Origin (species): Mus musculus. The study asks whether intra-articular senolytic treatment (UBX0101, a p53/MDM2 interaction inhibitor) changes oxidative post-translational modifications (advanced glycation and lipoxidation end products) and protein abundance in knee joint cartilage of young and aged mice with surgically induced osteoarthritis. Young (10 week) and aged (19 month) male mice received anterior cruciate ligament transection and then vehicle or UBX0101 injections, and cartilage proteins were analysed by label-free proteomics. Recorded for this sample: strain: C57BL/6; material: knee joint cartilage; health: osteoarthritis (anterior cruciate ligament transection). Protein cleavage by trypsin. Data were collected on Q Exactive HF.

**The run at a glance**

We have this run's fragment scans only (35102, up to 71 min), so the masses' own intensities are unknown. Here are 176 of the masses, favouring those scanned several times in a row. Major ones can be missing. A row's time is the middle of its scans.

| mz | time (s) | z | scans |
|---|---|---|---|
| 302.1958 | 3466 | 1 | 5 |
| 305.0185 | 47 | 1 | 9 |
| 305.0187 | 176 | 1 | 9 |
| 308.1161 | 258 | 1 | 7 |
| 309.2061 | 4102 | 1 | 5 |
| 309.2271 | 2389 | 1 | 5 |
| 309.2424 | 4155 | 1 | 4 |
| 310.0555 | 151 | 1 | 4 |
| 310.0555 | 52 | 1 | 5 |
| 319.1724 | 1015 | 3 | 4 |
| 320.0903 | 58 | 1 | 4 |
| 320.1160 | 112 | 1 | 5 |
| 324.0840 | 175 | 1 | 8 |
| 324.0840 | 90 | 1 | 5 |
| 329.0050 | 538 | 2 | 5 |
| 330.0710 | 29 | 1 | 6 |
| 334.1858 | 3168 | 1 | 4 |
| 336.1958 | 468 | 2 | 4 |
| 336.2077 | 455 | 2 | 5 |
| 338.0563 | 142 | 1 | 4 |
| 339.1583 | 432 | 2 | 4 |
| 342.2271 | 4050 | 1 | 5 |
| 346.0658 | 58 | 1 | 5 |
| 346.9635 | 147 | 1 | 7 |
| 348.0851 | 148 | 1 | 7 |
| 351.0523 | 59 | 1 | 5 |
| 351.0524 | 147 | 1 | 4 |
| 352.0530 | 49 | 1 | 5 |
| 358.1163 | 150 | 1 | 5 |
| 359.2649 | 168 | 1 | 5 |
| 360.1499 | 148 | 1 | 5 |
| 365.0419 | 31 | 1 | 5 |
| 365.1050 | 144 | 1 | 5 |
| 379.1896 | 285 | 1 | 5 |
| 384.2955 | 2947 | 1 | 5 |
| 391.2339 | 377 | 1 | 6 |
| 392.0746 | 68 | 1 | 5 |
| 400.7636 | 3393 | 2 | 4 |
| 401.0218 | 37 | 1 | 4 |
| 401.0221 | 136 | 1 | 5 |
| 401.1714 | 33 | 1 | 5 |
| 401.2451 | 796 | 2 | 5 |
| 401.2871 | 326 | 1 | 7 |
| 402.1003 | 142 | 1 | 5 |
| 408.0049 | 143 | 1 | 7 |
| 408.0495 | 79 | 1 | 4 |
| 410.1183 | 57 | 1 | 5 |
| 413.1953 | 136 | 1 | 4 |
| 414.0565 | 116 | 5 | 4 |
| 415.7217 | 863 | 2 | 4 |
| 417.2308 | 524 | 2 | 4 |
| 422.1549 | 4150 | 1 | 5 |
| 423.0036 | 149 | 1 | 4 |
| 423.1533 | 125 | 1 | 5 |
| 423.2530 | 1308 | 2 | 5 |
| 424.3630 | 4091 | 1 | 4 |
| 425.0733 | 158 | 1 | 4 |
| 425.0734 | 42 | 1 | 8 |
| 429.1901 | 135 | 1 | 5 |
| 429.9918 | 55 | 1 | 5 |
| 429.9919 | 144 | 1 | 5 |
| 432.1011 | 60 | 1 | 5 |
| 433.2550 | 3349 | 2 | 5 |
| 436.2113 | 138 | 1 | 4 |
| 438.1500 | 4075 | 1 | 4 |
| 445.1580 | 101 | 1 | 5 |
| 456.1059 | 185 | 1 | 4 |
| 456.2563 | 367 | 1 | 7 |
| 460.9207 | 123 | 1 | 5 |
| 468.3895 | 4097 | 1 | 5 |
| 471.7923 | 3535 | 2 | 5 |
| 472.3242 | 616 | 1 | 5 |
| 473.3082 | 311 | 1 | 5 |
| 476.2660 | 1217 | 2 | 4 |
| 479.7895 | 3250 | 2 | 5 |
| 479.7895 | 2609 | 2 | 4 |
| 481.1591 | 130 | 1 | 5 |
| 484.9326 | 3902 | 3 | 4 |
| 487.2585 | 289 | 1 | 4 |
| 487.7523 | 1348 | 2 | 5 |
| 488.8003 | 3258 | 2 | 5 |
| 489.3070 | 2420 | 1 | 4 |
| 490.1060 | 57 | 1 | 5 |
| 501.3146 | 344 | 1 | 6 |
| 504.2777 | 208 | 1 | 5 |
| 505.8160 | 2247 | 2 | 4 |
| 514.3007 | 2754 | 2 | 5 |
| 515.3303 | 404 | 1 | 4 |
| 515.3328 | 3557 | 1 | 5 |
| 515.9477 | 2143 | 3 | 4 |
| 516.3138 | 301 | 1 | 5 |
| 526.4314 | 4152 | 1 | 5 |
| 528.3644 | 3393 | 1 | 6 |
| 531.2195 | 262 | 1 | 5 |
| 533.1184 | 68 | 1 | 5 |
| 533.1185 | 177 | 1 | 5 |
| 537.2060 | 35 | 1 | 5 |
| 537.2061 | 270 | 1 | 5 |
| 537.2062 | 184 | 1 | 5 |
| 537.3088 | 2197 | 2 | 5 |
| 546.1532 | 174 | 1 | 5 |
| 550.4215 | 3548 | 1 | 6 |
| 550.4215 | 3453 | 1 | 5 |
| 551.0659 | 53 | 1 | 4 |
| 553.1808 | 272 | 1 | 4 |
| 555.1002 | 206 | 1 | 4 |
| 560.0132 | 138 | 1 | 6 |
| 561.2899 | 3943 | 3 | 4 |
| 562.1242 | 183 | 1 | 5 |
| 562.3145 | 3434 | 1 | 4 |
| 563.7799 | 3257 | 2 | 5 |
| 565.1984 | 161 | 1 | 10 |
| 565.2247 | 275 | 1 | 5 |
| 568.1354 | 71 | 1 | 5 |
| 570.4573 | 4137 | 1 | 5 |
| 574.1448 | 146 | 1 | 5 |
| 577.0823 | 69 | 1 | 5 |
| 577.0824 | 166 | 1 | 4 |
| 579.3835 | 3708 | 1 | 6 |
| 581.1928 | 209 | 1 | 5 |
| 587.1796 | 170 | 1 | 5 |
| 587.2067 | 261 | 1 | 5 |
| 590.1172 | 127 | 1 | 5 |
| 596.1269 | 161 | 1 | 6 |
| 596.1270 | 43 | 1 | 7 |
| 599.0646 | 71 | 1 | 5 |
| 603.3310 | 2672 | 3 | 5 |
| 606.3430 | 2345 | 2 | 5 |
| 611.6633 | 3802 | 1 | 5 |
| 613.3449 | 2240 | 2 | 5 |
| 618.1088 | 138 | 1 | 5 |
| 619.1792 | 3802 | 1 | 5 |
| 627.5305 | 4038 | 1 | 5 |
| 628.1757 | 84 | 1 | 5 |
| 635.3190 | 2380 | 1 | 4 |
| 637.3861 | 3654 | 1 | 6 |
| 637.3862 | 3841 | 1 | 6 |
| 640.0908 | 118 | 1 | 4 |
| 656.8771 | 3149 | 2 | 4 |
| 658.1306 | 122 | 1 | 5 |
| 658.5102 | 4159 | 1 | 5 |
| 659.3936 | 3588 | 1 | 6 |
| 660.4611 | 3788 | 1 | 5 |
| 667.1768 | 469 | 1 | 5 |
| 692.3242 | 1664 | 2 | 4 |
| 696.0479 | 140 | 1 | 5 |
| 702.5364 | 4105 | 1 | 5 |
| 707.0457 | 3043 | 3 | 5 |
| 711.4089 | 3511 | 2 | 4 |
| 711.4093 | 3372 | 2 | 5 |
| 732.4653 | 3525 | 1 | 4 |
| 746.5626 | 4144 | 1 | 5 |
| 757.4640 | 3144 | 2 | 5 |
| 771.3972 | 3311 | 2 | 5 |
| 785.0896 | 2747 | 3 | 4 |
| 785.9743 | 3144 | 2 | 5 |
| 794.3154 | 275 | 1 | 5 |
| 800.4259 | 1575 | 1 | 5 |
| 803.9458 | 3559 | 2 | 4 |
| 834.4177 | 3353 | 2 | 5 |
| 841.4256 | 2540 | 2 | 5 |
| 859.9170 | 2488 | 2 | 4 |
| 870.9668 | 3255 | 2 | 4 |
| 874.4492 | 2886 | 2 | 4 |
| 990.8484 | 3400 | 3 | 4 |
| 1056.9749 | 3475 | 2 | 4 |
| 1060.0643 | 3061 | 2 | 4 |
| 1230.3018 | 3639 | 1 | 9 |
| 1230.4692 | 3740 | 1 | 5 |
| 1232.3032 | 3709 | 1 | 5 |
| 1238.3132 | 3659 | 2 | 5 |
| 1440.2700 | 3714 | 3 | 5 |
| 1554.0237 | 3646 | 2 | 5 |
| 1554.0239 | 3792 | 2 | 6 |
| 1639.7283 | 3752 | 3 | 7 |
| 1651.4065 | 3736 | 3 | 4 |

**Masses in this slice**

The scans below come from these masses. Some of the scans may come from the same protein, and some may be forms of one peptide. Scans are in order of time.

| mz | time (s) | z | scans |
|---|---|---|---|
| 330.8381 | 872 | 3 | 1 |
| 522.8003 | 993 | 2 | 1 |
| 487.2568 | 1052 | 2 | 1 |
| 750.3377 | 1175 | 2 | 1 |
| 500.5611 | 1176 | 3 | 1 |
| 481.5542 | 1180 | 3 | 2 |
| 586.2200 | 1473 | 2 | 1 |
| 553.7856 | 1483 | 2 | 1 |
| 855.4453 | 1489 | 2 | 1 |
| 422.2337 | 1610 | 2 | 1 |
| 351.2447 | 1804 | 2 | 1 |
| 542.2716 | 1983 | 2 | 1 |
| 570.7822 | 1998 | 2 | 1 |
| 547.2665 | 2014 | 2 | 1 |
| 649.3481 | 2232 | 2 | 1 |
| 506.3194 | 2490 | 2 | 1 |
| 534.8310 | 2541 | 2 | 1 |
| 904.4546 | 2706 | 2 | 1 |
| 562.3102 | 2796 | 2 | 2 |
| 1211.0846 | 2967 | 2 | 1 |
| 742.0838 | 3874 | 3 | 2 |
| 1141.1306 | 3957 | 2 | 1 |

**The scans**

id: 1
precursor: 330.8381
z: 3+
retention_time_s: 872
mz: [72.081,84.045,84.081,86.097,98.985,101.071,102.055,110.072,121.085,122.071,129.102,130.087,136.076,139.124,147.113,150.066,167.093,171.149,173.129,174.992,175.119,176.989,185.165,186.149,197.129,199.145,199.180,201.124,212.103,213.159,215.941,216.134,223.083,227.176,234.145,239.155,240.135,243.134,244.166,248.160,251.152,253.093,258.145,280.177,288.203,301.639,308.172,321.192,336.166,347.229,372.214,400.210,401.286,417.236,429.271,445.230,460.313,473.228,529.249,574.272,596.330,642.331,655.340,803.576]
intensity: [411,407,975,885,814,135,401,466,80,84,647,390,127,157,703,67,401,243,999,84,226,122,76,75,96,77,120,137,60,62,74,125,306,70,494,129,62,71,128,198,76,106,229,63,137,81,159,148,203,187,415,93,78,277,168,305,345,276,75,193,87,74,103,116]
Peptide call: TEELEIEK, probability 0.90
From: Retinal guanylyl cyclase 2 (Gucy2f, Q5SDA5)
Fragment assignments:
ion	m/z
y1 +K	147.113
y7(2+)	445.230
b4	473.228
y1-18	129.102
y1-17	130.087
y2-18	258.145
y3-17	372.214
immonium E-18	84.045
immonium K-17	84.081
immonium L/I	86.097
immonium E	102.055

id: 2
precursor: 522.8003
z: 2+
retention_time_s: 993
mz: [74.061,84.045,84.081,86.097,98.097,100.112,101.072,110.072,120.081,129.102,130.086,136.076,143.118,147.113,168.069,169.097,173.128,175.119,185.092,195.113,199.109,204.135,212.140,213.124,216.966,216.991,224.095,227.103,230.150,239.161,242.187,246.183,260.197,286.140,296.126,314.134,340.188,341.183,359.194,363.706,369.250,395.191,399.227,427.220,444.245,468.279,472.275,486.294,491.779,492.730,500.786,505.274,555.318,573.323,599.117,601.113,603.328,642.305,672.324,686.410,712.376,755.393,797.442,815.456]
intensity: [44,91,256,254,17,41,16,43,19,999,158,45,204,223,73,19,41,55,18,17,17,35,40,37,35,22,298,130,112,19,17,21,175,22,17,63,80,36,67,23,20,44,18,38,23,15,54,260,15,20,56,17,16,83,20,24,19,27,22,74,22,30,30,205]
Peptide call: TKELSPELK, probability 0.99
From: Neutrophil gelatinase-associated lipocalin (Lcn2, P11672)
Fragment assignments:
ion	m/z
y1 +K	147.113
y2 +L	260.197
y4 +PE	486.294
y5 +S	573.323
y6 +L	686.410
y7 +E	815.456
b2 +TK	230.150
b3 +E	359.194
b4 +L	472.275
y1-18	129.102
y1-17	130.086
y2-18	242.187
y4-18	468.279
y5-18	555.318
y7-18	797.442
y7-18(2+)	399.227
b2-18	212.140
b2-17	213.124
b3-18	341.183
a1	74.061
SPE-18 internal	296.126
SPE internal	314.134
PEL internal	340.188
ELSP internal	427.220
immonium E-18	84.045
immonium K-17	84.081
immonium L/I	86.097

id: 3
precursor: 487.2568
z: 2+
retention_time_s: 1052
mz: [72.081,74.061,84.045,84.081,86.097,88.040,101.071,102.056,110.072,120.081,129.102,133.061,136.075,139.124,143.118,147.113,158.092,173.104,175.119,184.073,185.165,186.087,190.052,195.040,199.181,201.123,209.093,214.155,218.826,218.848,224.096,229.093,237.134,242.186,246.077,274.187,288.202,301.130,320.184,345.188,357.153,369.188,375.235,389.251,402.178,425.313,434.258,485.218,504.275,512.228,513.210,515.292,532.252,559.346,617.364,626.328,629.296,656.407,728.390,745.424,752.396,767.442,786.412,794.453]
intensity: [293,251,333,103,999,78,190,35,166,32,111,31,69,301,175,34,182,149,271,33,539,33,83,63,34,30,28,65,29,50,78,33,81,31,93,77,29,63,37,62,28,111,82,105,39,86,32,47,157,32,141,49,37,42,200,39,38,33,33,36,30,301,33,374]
Peptide call: NNQIESIR, probability 0.99
From: Collagen alpha-1(II) chain (Col2a1, P28481)
Fragment assignments:
ion	m/z
y1 +R	175.119
y2 +I	288.202
y3 +S	375.235
y4 +E	504.275
y5 +I	617.364
y6 +Q	745.424
b2 +NN	229.093
b3 +Q	357.153
y1-17	158.092
y6-17	728.390
immonium E-18	84.045
immonium L/I	86.097
immonium Q	101.071
immonium E	102.056

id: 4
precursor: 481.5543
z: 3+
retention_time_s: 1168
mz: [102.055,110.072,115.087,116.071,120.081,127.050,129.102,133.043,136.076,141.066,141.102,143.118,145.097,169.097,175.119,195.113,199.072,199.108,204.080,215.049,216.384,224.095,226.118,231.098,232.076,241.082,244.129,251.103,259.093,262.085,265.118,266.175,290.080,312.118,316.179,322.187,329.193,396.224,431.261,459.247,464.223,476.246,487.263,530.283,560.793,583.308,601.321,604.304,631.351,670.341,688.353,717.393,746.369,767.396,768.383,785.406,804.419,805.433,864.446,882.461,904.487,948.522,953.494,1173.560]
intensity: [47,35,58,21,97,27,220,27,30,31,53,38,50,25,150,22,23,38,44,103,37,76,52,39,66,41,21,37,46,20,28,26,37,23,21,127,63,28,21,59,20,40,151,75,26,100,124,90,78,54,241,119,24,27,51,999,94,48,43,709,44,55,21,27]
Peptide call: AC[Carbamidomethyl]EEAPPSAAHFR, probability 0.99
From: Cartilage intermediate layer protein 1 (Cilp, Q66K08)
Fragment assignments:
ion	m/z
y1 +R	175.119
y2 +F	322.187
y3 +H	459.247
y4 +A	530.283
y5 +A	601.321
y6 +S	688.353
y7 +P	785.406
y8 +P	882.461
y9 +A	953.494
b2 +AC[Carbamidomethyl]	232.076
y6-18	670.341
y7-18	767.396
y7-17	768.383
y8-18	864.446
a2	204.080
AP-28 internal	141.102
AP internal	169.097
PP internal	195.113
EE-28 internal	231.098
EE-18 internal	241.082
EE internal	259.093
C[Carbamidomethyl]E-28 internal	262.085
C[Carbamidomethyl]E internal	290.080
PSAAH internal	464.223
immonium E	102.055
immonium H	110.072
immonium F	120.081
immonium C(cam)	133.043

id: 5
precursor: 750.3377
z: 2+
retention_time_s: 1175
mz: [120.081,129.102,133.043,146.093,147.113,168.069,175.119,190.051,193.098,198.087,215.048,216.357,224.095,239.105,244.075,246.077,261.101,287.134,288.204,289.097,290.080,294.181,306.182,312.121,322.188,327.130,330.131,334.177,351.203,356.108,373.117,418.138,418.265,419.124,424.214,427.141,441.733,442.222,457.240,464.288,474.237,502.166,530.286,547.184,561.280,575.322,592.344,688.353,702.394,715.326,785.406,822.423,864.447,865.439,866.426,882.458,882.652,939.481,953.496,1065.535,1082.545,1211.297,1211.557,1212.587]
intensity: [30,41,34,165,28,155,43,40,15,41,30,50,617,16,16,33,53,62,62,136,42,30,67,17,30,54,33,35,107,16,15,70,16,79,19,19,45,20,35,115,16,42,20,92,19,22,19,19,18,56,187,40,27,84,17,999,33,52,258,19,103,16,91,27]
Relative to scan 4, the neutral mass is about 57.02 Da heavier. The peaks in common include that scan's y1, y2, y4, y6, y7, y8 and y9. Moved by the same mass: scan 4's b2 to 289.097.
Peptide call: [Carbamidomethyl]-AC[Carbamidomethyl]EEAPPSAAHFR, probability 0.90
From: Cartilage intermediate layer protein 1 (Cilp, Q66K08)
Fragment assignments:
ion	m/z
y1 +R	175.119
y2 +F	322.188
y4 +AH	530.286
y6 +SA	688.353
y7 +P	785.406
y8 +P	882.458
y8(2+)	441.733
y9 +A	953.496
y10 +E	1082.545
b2 +[Carbamidomethyl]-AC[Carbamidomethyl]	289.097
b3 +E	418.138
b4 +E	547.184
y3-17	442.222
y8-18	864.447
y8-17	865.439
a2	261.101
C[Carbamidomethyl]E internal	290.080
EEA-18 internal	312.121
EEA internal	330.131
C[Carbamidomethyl]EE internal	419.124
PPSAAH internal	561.280
immonium F	120.081
immonium C(cam)	133.043

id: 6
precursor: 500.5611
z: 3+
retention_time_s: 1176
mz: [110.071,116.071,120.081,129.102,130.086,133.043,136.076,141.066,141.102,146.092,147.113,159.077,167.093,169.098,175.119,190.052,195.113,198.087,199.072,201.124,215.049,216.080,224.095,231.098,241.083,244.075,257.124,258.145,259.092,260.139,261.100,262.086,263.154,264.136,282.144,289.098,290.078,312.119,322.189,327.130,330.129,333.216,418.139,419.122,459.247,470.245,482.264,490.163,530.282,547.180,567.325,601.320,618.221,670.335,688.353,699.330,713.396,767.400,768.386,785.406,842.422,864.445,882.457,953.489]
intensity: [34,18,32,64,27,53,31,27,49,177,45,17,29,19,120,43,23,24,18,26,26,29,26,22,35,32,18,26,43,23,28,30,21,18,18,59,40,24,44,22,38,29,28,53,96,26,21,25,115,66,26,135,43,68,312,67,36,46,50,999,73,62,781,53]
Same neutral mass as scan 5, at another charge and at about the same time. Recurring here: scan 5's b4, y1, y2, y4, y6, y7, y8 and y9.
Peptide call: [Carbamidomethyl]-AC[Carbamidomethyl]EEAPPSAAHFR, probability 0.90
From: Cartilage intermediate layer protein 1 (Cilp, Q66K08)
Fragment assignments:
ion	m/z
y1 +R	175.119
y2 +F	322.189
y3 +H	459.247
y4 +A	530.282
y5 +A	601.320
y6 +S	688.353
y7 +P	785.406
y8 +P	882.457
y9 +A	953.489
b2 +[Carbamidomethyl]-AC[Carbamidomethyl]	289.098
b3 +E	418.139
b4 +E	547.180
b5 +A	618.221
y6-18	670.335
y7-18	767.400
y7-17	768.386
y8-18	864.445
a2	261.100
SA-18 internal	141.066
AP-28 internal	141.102
SA internal	159.077
AP internal	169.098
PP internal	195.113
EE-28 internal	231.098
EE-18 internal	241.083
EE internal	259.092
PPS-18 internal	264.136
PPS internal	282.144
EEA-18 internal	312.119
EEA internal	330.129
C[Carbamidomethyl]EE internal	419.122
C[Carbamidomethyl]EEA internal	490.163
immonium H	110.071
immonium F	120.081
immonium C(cam)	133.043

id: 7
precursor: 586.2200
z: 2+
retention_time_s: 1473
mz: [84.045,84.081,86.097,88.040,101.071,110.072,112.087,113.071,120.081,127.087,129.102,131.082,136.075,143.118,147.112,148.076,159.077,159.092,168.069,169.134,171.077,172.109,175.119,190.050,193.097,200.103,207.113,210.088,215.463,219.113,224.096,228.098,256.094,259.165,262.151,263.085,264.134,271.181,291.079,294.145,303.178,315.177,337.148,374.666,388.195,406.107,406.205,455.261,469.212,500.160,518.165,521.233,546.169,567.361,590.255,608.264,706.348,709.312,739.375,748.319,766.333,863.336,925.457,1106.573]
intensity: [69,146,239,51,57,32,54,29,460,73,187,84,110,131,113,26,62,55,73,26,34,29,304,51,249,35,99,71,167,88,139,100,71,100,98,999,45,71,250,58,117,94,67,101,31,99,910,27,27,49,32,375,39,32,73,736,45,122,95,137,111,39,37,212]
Peptide call: C[Pyro-carbamidomethyl]FDGTSDGSSR, probability 0.75; another sequence or form, probability 0.25
From: Cartilage intermediate layer protein 1 (Cilp, Q66K08), if the peptide is right
Fragment assignments:
ion	m/z
y1 +R	175.119
y2 +S	262.151
y4 +GS	406.205
y5 +D	521.233
y6 +S	608.264
y7 +T	709.312
y8 +G	766.333
b2 +C[Pyro-carbamidomethyl]F	291.079
b3 +D	406.107
y4-18	388.195
y6-18	590.255
y8-18	748.319
y8-18(2+)	374.666
b5-18	546.169
a2	263.085
GT-28 internal	131.082
GT internal	159.077
immonium D	88.040
immonium R-17	112.087
immonium F	120.081

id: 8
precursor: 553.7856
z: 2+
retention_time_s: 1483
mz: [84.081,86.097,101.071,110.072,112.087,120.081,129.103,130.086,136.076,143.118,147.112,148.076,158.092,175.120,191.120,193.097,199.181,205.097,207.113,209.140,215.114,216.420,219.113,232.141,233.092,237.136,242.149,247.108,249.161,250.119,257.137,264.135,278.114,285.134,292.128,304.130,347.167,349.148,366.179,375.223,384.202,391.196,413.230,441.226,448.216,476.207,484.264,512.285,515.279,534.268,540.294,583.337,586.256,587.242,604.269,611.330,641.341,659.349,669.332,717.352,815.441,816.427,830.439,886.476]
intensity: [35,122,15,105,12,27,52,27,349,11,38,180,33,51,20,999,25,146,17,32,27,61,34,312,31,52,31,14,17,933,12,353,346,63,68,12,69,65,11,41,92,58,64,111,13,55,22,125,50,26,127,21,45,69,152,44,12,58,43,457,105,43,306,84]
Peptide call: [Carbamidomethyl]-YAGVFHVEK, probability 0.75; another sequence or form, probability 0.25
From: CD44 antigen (Cd44, P15379), if the peptide is right
Fragment assignments:
ion	m/z
y1 +K	147.112
y3 +VE	375.223
y4 +H	512.285
y5 +F	659.349
y7 +GV	815.441
y8 +A	886.476
b2 +[Carbamidomethyl]-YA	292.128
b3 +G	349.148
b4 +V	448.216
y1-18	129.103
y1-17	130.086
y5-18	641.341
a1	193.097
a2	264.135
HVE internal	366.179
VFH internal	384.202
GVFH internal	441.226
immonium K-17	84.081
immonium H	110.072
immonium F	120.081
immonium Y	136.076

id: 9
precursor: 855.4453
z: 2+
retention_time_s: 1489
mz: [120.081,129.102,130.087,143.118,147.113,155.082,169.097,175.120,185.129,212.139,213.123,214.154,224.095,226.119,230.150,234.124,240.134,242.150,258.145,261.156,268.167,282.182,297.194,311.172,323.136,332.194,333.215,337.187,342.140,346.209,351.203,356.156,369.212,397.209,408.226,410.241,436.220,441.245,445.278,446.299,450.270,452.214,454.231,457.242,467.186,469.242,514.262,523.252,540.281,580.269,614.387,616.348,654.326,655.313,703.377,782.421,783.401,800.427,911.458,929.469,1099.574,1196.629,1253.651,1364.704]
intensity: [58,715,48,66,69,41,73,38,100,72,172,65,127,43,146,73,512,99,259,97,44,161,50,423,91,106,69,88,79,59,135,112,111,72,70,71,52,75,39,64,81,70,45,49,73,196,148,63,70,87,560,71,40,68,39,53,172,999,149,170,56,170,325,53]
Peptide call: [Carbamidomethyl]-VTAQGPGLEPSGNIANK, probability 0.75; another sequence or form, probability 0.25
From: Filamin-A (Flna, Q8BTM8), if the peptide is right
Fragment assignments:
ion	m/z
y1 +K	147.113
y2 +N	261.156
y3 +A	332.194
y4 +I	445.278
y6 +GN	616.348
y7 +S	703.377
y8 +P	800.427
y9 +E	929.469
y11 +GL	1099.574
y12 +P	1196.629
y13 +G	1253.651
b2 +[Carbamidomethyl]-VT	258.145
b4 +AQ	457.242
b5 +G	514.262
y1-17	130.087
y8-18	782.421
y8-17	783.401
y9-18	911.458
b2-18	240.134
b3-18	311.172
a1	129.102
a2	230.150
GP internal	155.082
IA internal	185.129
PGL internal	268.167
PSGN internal	356.156
PGLE internal	397.209
PSGNI internal	469.242
PSGNIA internal	540.281

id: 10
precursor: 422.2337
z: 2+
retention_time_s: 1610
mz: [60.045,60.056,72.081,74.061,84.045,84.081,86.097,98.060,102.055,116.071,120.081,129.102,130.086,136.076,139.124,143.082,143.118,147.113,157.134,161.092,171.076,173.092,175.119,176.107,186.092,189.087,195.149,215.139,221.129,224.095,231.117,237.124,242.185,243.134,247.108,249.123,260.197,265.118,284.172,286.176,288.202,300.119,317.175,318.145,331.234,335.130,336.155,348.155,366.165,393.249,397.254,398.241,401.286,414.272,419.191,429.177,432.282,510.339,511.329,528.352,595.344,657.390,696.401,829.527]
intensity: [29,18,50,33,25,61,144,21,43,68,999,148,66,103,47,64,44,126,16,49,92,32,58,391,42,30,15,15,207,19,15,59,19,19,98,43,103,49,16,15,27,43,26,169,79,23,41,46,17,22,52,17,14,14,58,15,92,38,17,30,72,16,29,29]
Peptide call: FTYTALK, probability 0.99
From: Collagen alpha-1(II) chain (Col2a1, P28481)
Fragment assignments:
ion	m/z
y1 +K	147.113
y2 +L	260.197
y3 +A	331.234
y4 +T	432.282
y5 +Y	595.344
b2 +FT	249.123
y1-18	129.102
y1-17	130.086
y2-18	242.185
y4-18	414.272
a2	221.129
TA internal	173.092
TY-28 internal	237.124
TY-18 internal	247.108
TY internal	265.118
TAL internal	286.176
YTA-18 internal	318.145
YTA internal	336.155
TYT-18 internal	348.155
TYT internal	366.165
immonium T	74.061
immonium K-17	84.081
immonium L/I	86.097
immonium F	120.081
immonium Y	136.076

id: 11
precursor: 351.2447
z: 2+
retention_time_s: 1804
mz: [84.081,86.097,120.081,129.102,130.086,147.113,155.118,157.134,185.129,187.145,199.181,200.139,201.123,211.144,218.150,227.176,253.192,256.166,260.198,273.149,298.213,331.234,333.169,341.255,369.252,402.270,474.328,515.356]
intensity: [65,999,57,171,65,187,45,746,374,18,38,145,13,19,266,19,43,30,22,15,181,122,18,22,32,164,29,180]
Peptide call: unknown

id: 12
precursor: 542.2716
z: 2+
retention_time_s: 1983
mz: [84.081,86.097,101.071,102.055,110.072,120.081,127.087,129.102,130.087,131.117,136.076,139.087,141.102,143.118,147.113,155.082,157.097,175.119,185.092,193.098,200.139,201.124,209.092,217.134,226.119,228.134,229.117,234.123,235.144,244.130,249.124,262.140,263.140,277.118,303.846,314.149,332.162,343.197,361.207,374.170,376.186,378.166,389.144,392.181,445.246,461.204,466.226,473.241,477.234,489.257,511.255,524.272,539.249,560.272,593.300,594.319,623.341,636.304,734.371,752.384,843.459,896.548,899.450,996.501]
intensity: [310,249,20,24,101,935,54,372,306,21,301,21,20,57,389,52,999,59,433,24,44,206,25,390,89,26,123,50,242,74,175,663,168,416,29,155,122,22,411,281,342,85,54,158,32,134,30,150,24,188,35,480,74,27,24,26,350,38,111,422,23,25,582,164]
Peptide call: SPFEVYVDK, probability 0.99
From: Filamin-A (Flna, Q8BTM8)
Fragment assignments:
ion	m/z
y1 +K	147.113
y2 +D	262.140
y3 +V	361.207
y4 +Y	524.272
y5 +V	623.341
y6 +E	752.384
y7 +F	899.450
y8 +P	996.501
b2 +SP	185.092
b3 +F	332.162
b4 +E	461.204
b5 +V	560.272
y1-18	129.102
y1-17	130.087
y2-18	244.130
y3-18	343.197
y6-18	734.371
b3-18	314.149
a2	157.097
EV-28 internal	201.124
EV internal	229.117
VY-28 internal	235.144
FE-28 internal	249.124
VY internal	263.140
FE internal	277.118
PFE internal	374.170
FEV internal	376.186
YVD internal	378.166
EVY internal	392.181
PFEV internal	473.241
VYVD internal	477.234
FEVY internal	539.249
PFEVY internal	636.304
immonium K-17	84.081
immonium E	102.055
immonium F	120.081
immonium Y	136.076

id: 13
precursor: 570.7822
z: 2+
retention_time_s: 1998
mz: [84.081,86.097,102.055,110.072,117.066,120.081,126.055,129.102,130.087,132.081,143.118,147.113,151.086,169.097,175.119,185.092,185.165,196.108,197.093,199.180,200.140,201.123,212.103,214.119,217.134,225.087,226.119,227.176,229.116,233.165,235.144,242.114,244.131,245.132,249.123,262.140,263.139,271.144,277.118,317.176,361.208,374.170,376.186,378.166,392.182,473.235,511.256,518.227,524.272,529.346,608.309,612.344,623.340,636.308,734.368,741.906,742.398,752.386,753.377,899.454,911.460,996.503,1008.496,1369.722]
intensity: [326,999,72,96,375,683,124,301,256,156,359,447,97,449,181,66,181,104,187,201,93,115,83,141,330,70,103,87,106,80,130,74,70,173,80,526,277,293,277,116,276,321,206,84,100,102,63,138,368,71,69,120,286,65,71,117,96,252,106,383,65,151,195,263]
Relative to scan 12, the neutral mass is about 57.02 Da heavier. The peaks in common include scan 12's y1, y2, y3, y4, y5, y6, y7 and y8. Moved by the same mass: scan 12's b2 to 242.114, b4 to 518.227.
Peptide call: [Carbamidomethyl]-SPFEVYVDK, probability 0.90
From: Filamin-A (Flna, Q8BTM8)
Fragment assignments:
ion	m/z
y1 +K	147.113
y2 +D	262.140
y3 +V	361.208
y4 +Y	524.272
y5 +V	623.340
y6 +E	752.386
y7 +F	899.454
y8 +P	996.503
b2 +[Carbamidomethyl]-SP	242.114
b4 +FE	518.227
y1-18	129.102
y1-17	130.087
y2-18	244.131
y6-18	734.368
a1	117.066
a2	214.119
PFE internal	374.170
FEV internal	376.186
YVD internal	378.166
EVY internal	392.182
PFEVY internal	636.308
immonium K-17	84.081
immonium E	102.055
immonium F	120.081

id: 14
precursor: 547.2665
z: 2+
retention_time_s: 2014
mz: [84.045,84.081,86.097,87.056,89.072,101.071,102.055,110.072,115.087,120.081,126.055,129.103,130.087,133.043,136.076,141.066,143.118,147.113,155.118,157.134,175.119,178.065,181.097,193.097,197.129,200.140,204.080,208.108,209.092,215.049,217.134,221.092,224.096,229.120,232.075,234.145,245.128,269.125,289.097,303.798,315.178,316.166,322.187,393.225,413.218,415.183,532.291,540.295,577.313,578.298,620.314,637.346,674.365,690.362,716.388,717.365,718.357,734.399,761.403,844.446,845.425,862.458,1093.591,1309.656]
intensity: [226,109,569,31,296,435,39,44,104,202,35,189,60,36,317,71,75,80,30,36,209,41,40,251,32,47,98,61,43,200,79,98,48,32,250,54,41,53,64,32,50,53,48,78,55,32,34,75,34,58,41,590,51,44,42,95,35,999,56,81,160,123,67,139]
Peptide call: AC[Carbamidomethyl]QPPFAFR, probability 0.99
From: Integrin beta-2 (Itgb2, P11835)
Fragment assignments:
ion	m/z
y1 +R	175.119
y2 +F	322.187
y3 +A	393.225
y4 +F	540.295
y5 +P	637.346
y6 +P	734.399
y7 +Q	862.458
b2 +AC[Carbamidomethyl]	232.075
y5-17	620.314
y7-17	845.425
a2	204.080
PFA internal	316.166
PPFA internal	413.218
immonium Q-17	84.045
immonium Q	101.071
immonium F	120.081
immonium C(cam)	133.043

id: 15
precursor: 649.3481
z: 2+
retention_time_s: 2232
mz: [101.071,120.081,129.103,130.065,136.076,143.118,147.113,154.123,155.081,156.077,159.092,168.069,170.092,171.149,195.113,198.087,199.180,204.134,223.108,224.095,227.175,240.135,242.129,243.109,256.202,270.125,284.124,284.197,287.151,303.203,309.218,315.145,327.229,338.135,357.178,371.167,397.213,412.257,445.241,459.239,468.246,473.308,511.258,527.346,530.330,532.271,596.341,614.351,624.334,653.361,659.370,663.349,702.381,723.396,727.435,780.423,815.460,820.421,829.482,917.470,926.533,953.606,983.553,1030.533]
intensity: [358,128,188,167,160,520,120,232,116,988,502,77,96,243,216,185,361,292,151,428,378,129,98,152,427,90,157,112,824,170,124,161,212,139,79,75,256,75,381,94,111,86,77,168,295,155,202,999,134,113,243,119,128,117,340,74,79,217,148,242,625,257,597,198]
Peptide call: no confident match

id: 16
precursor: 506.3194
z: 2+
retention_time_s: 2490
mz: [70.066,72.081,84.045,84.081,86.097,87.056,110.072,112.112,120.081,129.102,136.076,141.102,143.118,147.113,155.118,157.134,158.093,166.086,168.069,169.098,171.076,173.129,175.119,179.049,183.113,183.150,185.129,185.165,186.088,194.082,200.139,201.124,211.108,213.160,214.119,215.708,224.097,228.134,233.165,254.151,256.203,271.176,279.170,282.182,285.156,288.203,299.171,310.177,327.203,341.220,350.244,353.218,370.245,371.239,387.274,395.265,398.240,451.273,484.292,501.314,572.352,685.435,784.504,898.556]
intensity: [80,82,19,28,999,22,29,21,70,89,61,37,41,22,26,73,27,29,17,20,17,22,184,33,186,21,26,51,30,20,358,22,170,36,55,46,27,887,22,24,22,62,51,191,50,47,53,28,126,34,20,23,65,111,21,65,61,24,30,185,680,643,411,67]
Peptide call: LNVLANVIR, probability 0.99
From: 2-oxoglutarate dehydrogenase complex component E1 (Ogdh, Q60597)
Fragment assignments:
ion	m/z
y1 +R	175.119
y2 +I	288.203
y3 +V	387.274
y4 +N	501.314
y5 +A	572.352
y6 +L	685.435
y7 +V	784.504
y8 +N	898.556
b2 +LN	228.134
b3 +V	327.203
y1-17	158.093
y2-17	271.176
y3-17	370.245
y4-17	484.292
b2-17	211.108
b3-17	310.177
a2	200.139
LA-28 internal	157.134
LA internal	185.129
VL-28 internal	185.165
AN internal	186.088
VL internal	213.160
NV internal	214.119
ANV internal	285.156
LAN internal	299.171
NVLA internal	398.240
immonium V	72.081
immonium L/I	86.097
immonium N	87.056

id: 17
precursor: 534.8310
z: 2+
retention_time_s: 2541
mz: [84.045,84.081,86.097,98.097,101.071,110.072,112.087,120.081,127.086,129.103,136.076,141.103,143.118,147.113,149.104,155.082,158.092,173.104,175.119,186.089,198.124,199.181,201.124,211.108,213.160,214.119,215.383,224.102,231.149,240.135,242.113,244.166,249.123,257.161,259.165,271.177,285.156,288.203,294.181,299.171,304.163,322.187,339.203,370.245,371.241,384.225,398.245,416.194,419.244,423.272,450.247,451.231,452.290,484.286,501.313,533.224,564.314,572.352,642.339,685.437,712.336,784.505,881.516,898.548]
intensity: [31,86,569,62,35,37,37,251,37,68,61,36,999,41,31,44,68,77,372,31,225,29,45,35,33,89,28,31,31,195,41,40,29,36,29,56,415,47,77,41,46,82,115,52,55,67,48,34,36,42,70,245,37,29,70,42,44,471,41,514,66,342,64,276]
Relative to scan 16, this peptide measures about 57.02 Da heavier. The peaks in common include that scan's y1, y2, y4, y5, y6, y7 and y8. Shifted by that mass: scan 16's b2 to 285.156, b3 to 384.225.
Peptide call: [Carbamidomethyl]-LNVLANVIR, probability 0.90
From: 2-oxoglutarate dehydrogenase complex component E1 (Ogdh, Q60597)
Fragment assignments:
ion	m/z
y1 +R	175.119
y2 +I	288.203
y4 +NV	501.313
y5 +A	572.352
y6 +L	685.437
y7 +V	784.505
y8 +N	898.548
b2 +[Carbamidomethyl]-LN	285.156
b3 +V	384.225
y1-17	158.092
y2-17	271.177
y3-17	370.245
y4-17	484.286
y8-17	881.516
a1	143.118
a2	257.161
AN internal	186.089
VL internal	213.160
NV internal	214.119
LAN internal	299.171
immonium L/I	86.097
immonium R-17	112.087

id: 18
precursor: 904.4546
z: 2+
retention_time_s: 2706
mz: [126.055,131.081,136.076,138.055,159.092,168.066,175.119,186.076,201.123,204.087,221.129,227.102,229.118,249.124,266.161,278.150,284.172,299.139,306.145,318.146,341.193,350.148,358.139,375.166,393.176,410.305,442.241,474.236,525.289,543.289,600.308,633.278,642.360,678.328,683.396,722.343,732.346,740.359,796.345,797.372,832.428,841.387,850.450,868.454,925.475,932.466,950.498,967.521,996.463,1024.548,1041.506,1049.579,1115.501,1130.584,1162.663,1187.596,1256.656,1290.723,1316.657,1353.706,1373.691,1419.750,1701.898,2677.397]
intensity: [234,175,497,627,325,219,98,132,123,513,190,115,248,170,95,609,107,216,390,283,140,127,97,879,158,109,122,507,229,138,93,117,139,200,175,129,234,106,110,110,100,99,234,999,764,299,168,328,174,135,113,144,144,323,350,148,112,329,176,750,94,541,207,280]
Peptide call: [Carbamidomethyl]-TFSVWYVPEVTGTHK, probability 0.70; another sequence or form, probability 0.30
From: Filamin-A (Flna, Q8BTM8), if the peptide is right
Fragment assignments:
ion	m/z
y2 +HK	284.172
y4 +GT	442.241
y5 +T	543.289
y6 +V	642.360
y8 +PE	868.454
y9 +V	967.521
y10 +Y	1130.584
y11 +W	1316.657
b2 +[Carbamidomethyl]-TF	306.145
b3 +S	393.176
b5 +VW	678.328
b6 +Y	841.387
y2-18	266.161
y9-17	950.498
b3-18	375.166
b4-18	474.236
a1	131.081
a2	278.150
VT internal	201.123
PE internal	227.102
EV internal	229.118
WY internal	350.148
immonium Y	136.076
immonium W	159.092

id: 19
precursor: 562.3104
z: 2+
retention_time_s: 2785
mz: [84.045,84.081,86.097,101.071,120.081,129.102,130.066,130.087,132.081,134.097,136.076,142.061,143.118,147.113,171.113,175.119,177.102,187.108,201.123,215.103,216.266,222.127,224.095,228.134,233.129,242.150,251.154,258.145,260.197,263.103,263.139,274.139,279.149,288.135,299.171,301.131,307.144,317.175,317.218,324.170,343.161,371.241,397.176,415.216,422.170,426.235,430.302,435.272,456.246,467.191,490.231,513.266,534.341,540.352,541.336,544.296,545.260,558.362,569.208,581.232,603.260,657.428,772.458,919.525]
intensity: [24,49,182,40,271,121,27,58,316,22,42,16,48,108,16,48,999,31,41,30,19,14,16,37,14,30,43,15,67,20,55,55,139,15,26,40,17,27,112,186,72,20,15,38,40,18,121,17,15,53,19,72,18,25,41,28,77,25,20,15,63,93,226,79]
Peptide call: [Carbamidomethyl]-FFDVQLGIK, probability 0.90
From: Mammalian ependymin-related protein 1 (Epdr1, Q99M71)
Fragment assignments:
ion	m/z
y1 +K	147.113
y2 +I	260.197
y3 +G	317.218
y4 +L	430.302
y5 +Q	558.362
y6 +V	657.428
y7 +D	772.458
y8 +F	919.525
b3 +[Carbamidomethyl]-FFD	467.191
y1-18	129.102
y1-17	130.087
y5-17	541.336
a1	177.102
a2	324.170
LG-28 internal	143.118
LG internal	171.113
DV-28 internal	187.108
DV internal	215.103
VQ internal	228.134
QL internal	242.150
FD internal	263.103
QLG internal	299.171
DVQ internal	343.161
DVQL internal	456.246
FDVQ internal	490.231
immonium Q-17	84.045
immonium K-17	84.081
immonium L/I	86.097
immonium Q	101.071
immonium F	120.081

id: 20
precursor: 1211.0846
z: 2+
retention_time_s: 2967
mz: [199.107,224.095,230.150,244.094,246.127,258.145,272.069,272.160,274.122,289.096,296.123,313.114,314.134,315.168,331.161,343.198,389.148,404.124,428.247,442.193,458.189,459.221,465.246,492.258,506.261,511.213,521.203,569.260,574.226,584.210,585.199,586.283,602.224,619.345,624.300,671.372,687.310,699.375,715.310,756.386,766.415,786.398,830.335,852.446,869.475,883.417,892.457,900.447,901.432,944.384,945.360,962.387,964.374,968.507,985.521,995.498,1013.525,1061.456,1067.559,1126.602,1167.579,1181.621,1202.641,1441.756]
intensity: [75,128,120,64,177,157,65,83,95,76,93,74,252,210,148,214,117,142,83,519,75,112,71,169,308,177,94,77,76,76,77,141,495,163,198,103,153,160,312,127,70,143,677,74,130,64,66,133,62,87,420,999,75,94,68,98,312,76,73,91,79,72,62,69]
Peptide call: [Carbamidomethyl]-SLGLKDDNIIFSVPTDQC[Carbamidomethyl]IDN, probability 0.75; another sequence or form, probability 0.25
From: Neutrophil gelatinase-associated lipocalin (Lcn2, P11672), if the peptide is right
Fragment assignments:
ion	m/z
y4	521.203
y8	962.387
y9 +V	1061.456
b2 +[Carbamidomethyl]-SL	258.145
b3 +G	315.168
b4 +L	428.247
b6 +KD	671.372
b7 +D	786.398
b8 +N	900.447
b9 +I	1013.525
b10 +I	1126.602
y8-18	944.384
y8-17	945.360
b8-17	883.417
b13-18	1441.756
a2	230.150
PTD-18 internal	296.123
PTD internal	314.134
C[Carbamidomethyl]ID internal	389.148
DQC[Carbamidomethyl] internal	404.124
PTDQ internal	442.193
DDNI internal	458.189
PTDQC[Carbamidomethyl] internal	602.224
PTDQC[Carbamidomethyl]I internal	715.310

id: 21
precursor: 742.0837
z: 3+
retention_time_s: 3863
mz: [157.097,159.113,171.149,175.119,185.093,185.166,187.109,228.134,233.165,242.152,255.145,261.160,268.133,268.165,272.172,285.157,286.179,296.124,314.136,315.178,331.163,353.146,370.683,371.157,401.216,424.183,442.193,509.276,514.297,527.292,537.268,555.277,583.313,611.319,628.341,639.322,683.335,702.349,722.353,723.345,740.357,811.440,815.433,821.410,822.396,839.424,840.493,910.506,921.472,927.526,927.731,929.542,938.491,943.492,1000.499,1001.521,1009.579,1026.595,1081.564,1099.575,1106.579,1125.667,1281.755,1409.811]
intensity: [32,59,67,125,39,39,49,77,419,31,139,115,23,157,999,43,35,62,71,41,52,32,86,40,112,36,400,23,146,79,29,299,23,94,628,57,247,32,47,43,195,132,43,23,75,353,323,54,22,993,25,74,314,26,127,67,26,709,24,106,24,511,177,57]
Peptide call: FLPSEQIQGVVVSVINLEPR, probability 0.99
From: Cartilage intermediate layer protein 1 (Cilp, Q66K08)
Fragment assignments:
ion	m/z
y1 +R	175.119
y2 +P	272.172
y3 +E	401.216
y4 +L	514.297
y5 +N	628.341
y7 +VI	840.493
y8 +S	927.526
y9 +V	1026.595
y10 +V	1125.667
y12 +GV	1281.755
y13 +Q	1409.811
b2 +FL	261.160
b6	702.349
b7 +I	815.433
b8 +Q	943.492
b9 +G	1000.499
b10 +V	1099.575
y2-17	255.145
y5-17	611.319
y8-17	910.506
y9-17	1009.579
b10-18	1081.564
a2	233.165
GV internal	157.097
VS-28 internal	159.113
PS internal	185.093
VS internal	187.109
IN internal	228.134
QI internal	242.152
VVS-18 internal	268.165
QGV internal	285.157
VVS internal	286.179
PSE-18 internal	296.124
PSE internal	314.136
PSEQ internal	442.193
PSEQI internal	555.277
PSEQIQ internal	683.335

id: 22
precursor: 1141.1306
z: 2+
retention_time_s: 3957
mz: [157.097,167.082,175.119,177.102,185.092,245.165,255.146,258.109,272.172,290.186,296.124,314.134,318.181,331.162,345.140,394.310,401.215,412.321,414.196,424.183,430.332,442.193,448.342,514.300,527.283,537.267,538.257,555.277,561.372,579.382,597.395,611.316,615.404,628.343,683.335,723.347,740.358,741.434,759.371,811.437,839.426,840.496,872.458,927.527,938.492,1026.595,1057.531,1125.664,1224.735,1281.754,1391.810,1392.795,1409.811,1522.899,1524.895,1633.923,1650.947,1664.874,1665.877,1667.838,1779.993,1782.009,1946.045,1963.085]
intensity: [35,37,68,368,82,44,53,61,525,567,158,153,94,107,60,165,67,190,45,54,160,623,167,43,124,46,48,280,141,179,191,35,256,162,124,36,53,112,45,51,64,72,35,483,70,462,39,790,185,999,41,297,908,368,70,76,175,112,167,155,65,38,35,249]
Compared with scan 21, the neutral mass is about 57.02 Da heavier. Shared peaks include that scan's y4, y5, y7, y8, y9, y10, y12 and y13. Moved by the same mass: scan 21's b2 to 318.181, b6 to 759.371, b7 to 872.458, b9 to 1057.531.
Peptide call: [Carbamidomethyl]-FLPSEQIQGVVVSVINLEPR, probability 0.70; another sequence or form, probability 0.30
From: Cartilage intermediate layer protein 1 (Cilp, Q66K08), if the peptide is right
Fragment assignments:
ion	m/z
y1 +R	175.119
y2 +P	272.172
y3 +E	401.215
y4 +L	514.300
y5 +N	628.343
y6 +I	741.434
y7 +V	840.496
y8 +S	927.527
y9 +V	1026.595
y10 +V	1125.664
y11 +V	1224.735
y12 +G	1281.754
y13 +Q	1409.811
y14 +I	1522.899
y15 +Q	1650.947
y16 +E	1779.993
b2 +[Carbamidomethyl]-FL	318.181
b6	759.371
b7 +I	872.458
b9 +QG	1057.531
y2-17	255.146
y5-17	611.316
y13-18	1391.810
y13-17	1392.795
y15-17	1633.923
a1	177.102
a2	290.186
GV internal	157.097
PS-18 internal	167.082
PS internal	185.092
EQ internal	258.109
PSE-18 internal	296.124
PSE internal	314.134
SEQ internal	345.140
PSEQ internal	442.193
PSEQI internal	555.277
PSEQIQ internal	683.335

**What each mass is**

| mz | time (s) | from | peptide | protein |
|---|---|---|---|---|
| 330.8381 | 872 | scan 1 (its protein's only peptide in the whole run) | TEELEIEK | Gucy2f (rests on one peptide) |
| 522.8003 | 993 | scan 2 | TKELSPELK | Lcn2 |
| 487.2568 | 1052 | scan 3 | NNQIESIR | Col2a1 |
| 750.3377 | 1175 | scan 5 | [Carbamidomethyl]-AC[Carbamidomethyl]EEAPPSAAHFR | Cilp |
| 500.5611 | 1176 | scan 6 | [Carbamidomethyl]-AC[Carbamidomethyl]EEAPPSAAHFR | Cilp |
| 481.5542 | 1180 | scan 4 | AC[Carbamidomethyl]EEAPPSAAHFR | Cilp |
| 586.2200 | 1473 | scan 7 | C[Pyro-carbamidomethyl]FDGTSDGSSR (uncertain) | Cilp, if the peptide is right |
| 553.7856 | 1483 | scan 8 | [Carbamidomethyl]-YAGVFHVEK (uncertain) | Cd44, if the peptide is right |
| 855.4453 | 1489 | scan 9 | [Carbamidomethyl]-VTAQGPGLEPSGNIANK (uncertain) | Flna, if the peptide is right |
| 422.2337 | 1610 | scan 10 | FTYTALK | Col2a1 |
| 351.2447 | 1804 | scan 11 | unknown | - |
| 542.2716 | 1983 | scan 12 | SPFEVYVDK | Flna |
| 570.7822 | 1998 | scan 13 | [Carbamidomethyl]-SPFEVYVDK | Flna |
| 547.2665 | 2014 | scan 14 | AC[Carbamidomethyl]QPPFAFR | Itgb2 |
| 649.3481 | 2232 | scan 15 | unknown | - |
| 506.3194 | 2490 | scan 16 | LNVLANVIR | Ogdh |
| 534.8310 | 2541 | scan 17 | [Carbamidomethyl]-LNVLANVIR | Ogdh |
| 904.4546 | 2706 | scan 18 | [Carbamidomethyl]-TFSVWYVPEVTGTHK (uncertain) | Flna, if the peptide is right |
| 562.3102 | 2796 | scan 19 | [Carbamidomethyl]-FFDVQLGIK | Epdr1 |
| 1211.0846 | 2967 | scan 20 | [Carbamidomethyl]-SLGLKDDNIIFSVPTDQC[Carbamidomethyl]IDN (uncertain) | Lcn2, if the peptide is right |
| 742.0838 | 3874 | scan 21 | FLPSEQIQGVVVSVINLEPR | Cilp |
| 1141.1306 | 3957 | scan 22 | [Carbamidomethyl]-FLPSEQIQGVVVSVINLEPR (uncertain) | Cilp, if the peptide is right |

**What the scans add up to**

- Scans 3 and 10: 2 peptides of Collagen alpha-1(II) chain (Col2a1, P28481). These scans cover residues 1263-1270 and 1429-1435 of its 1487 residues.
- Scans 4, 5, 6 and 21: 2 peptides of Cartilage intermediate layer protein 1 (Cilp, Q66K08). These scans cover residues 764-783 and 901-913 of its 1184 residues. Scans 7 and 22 may belong here too.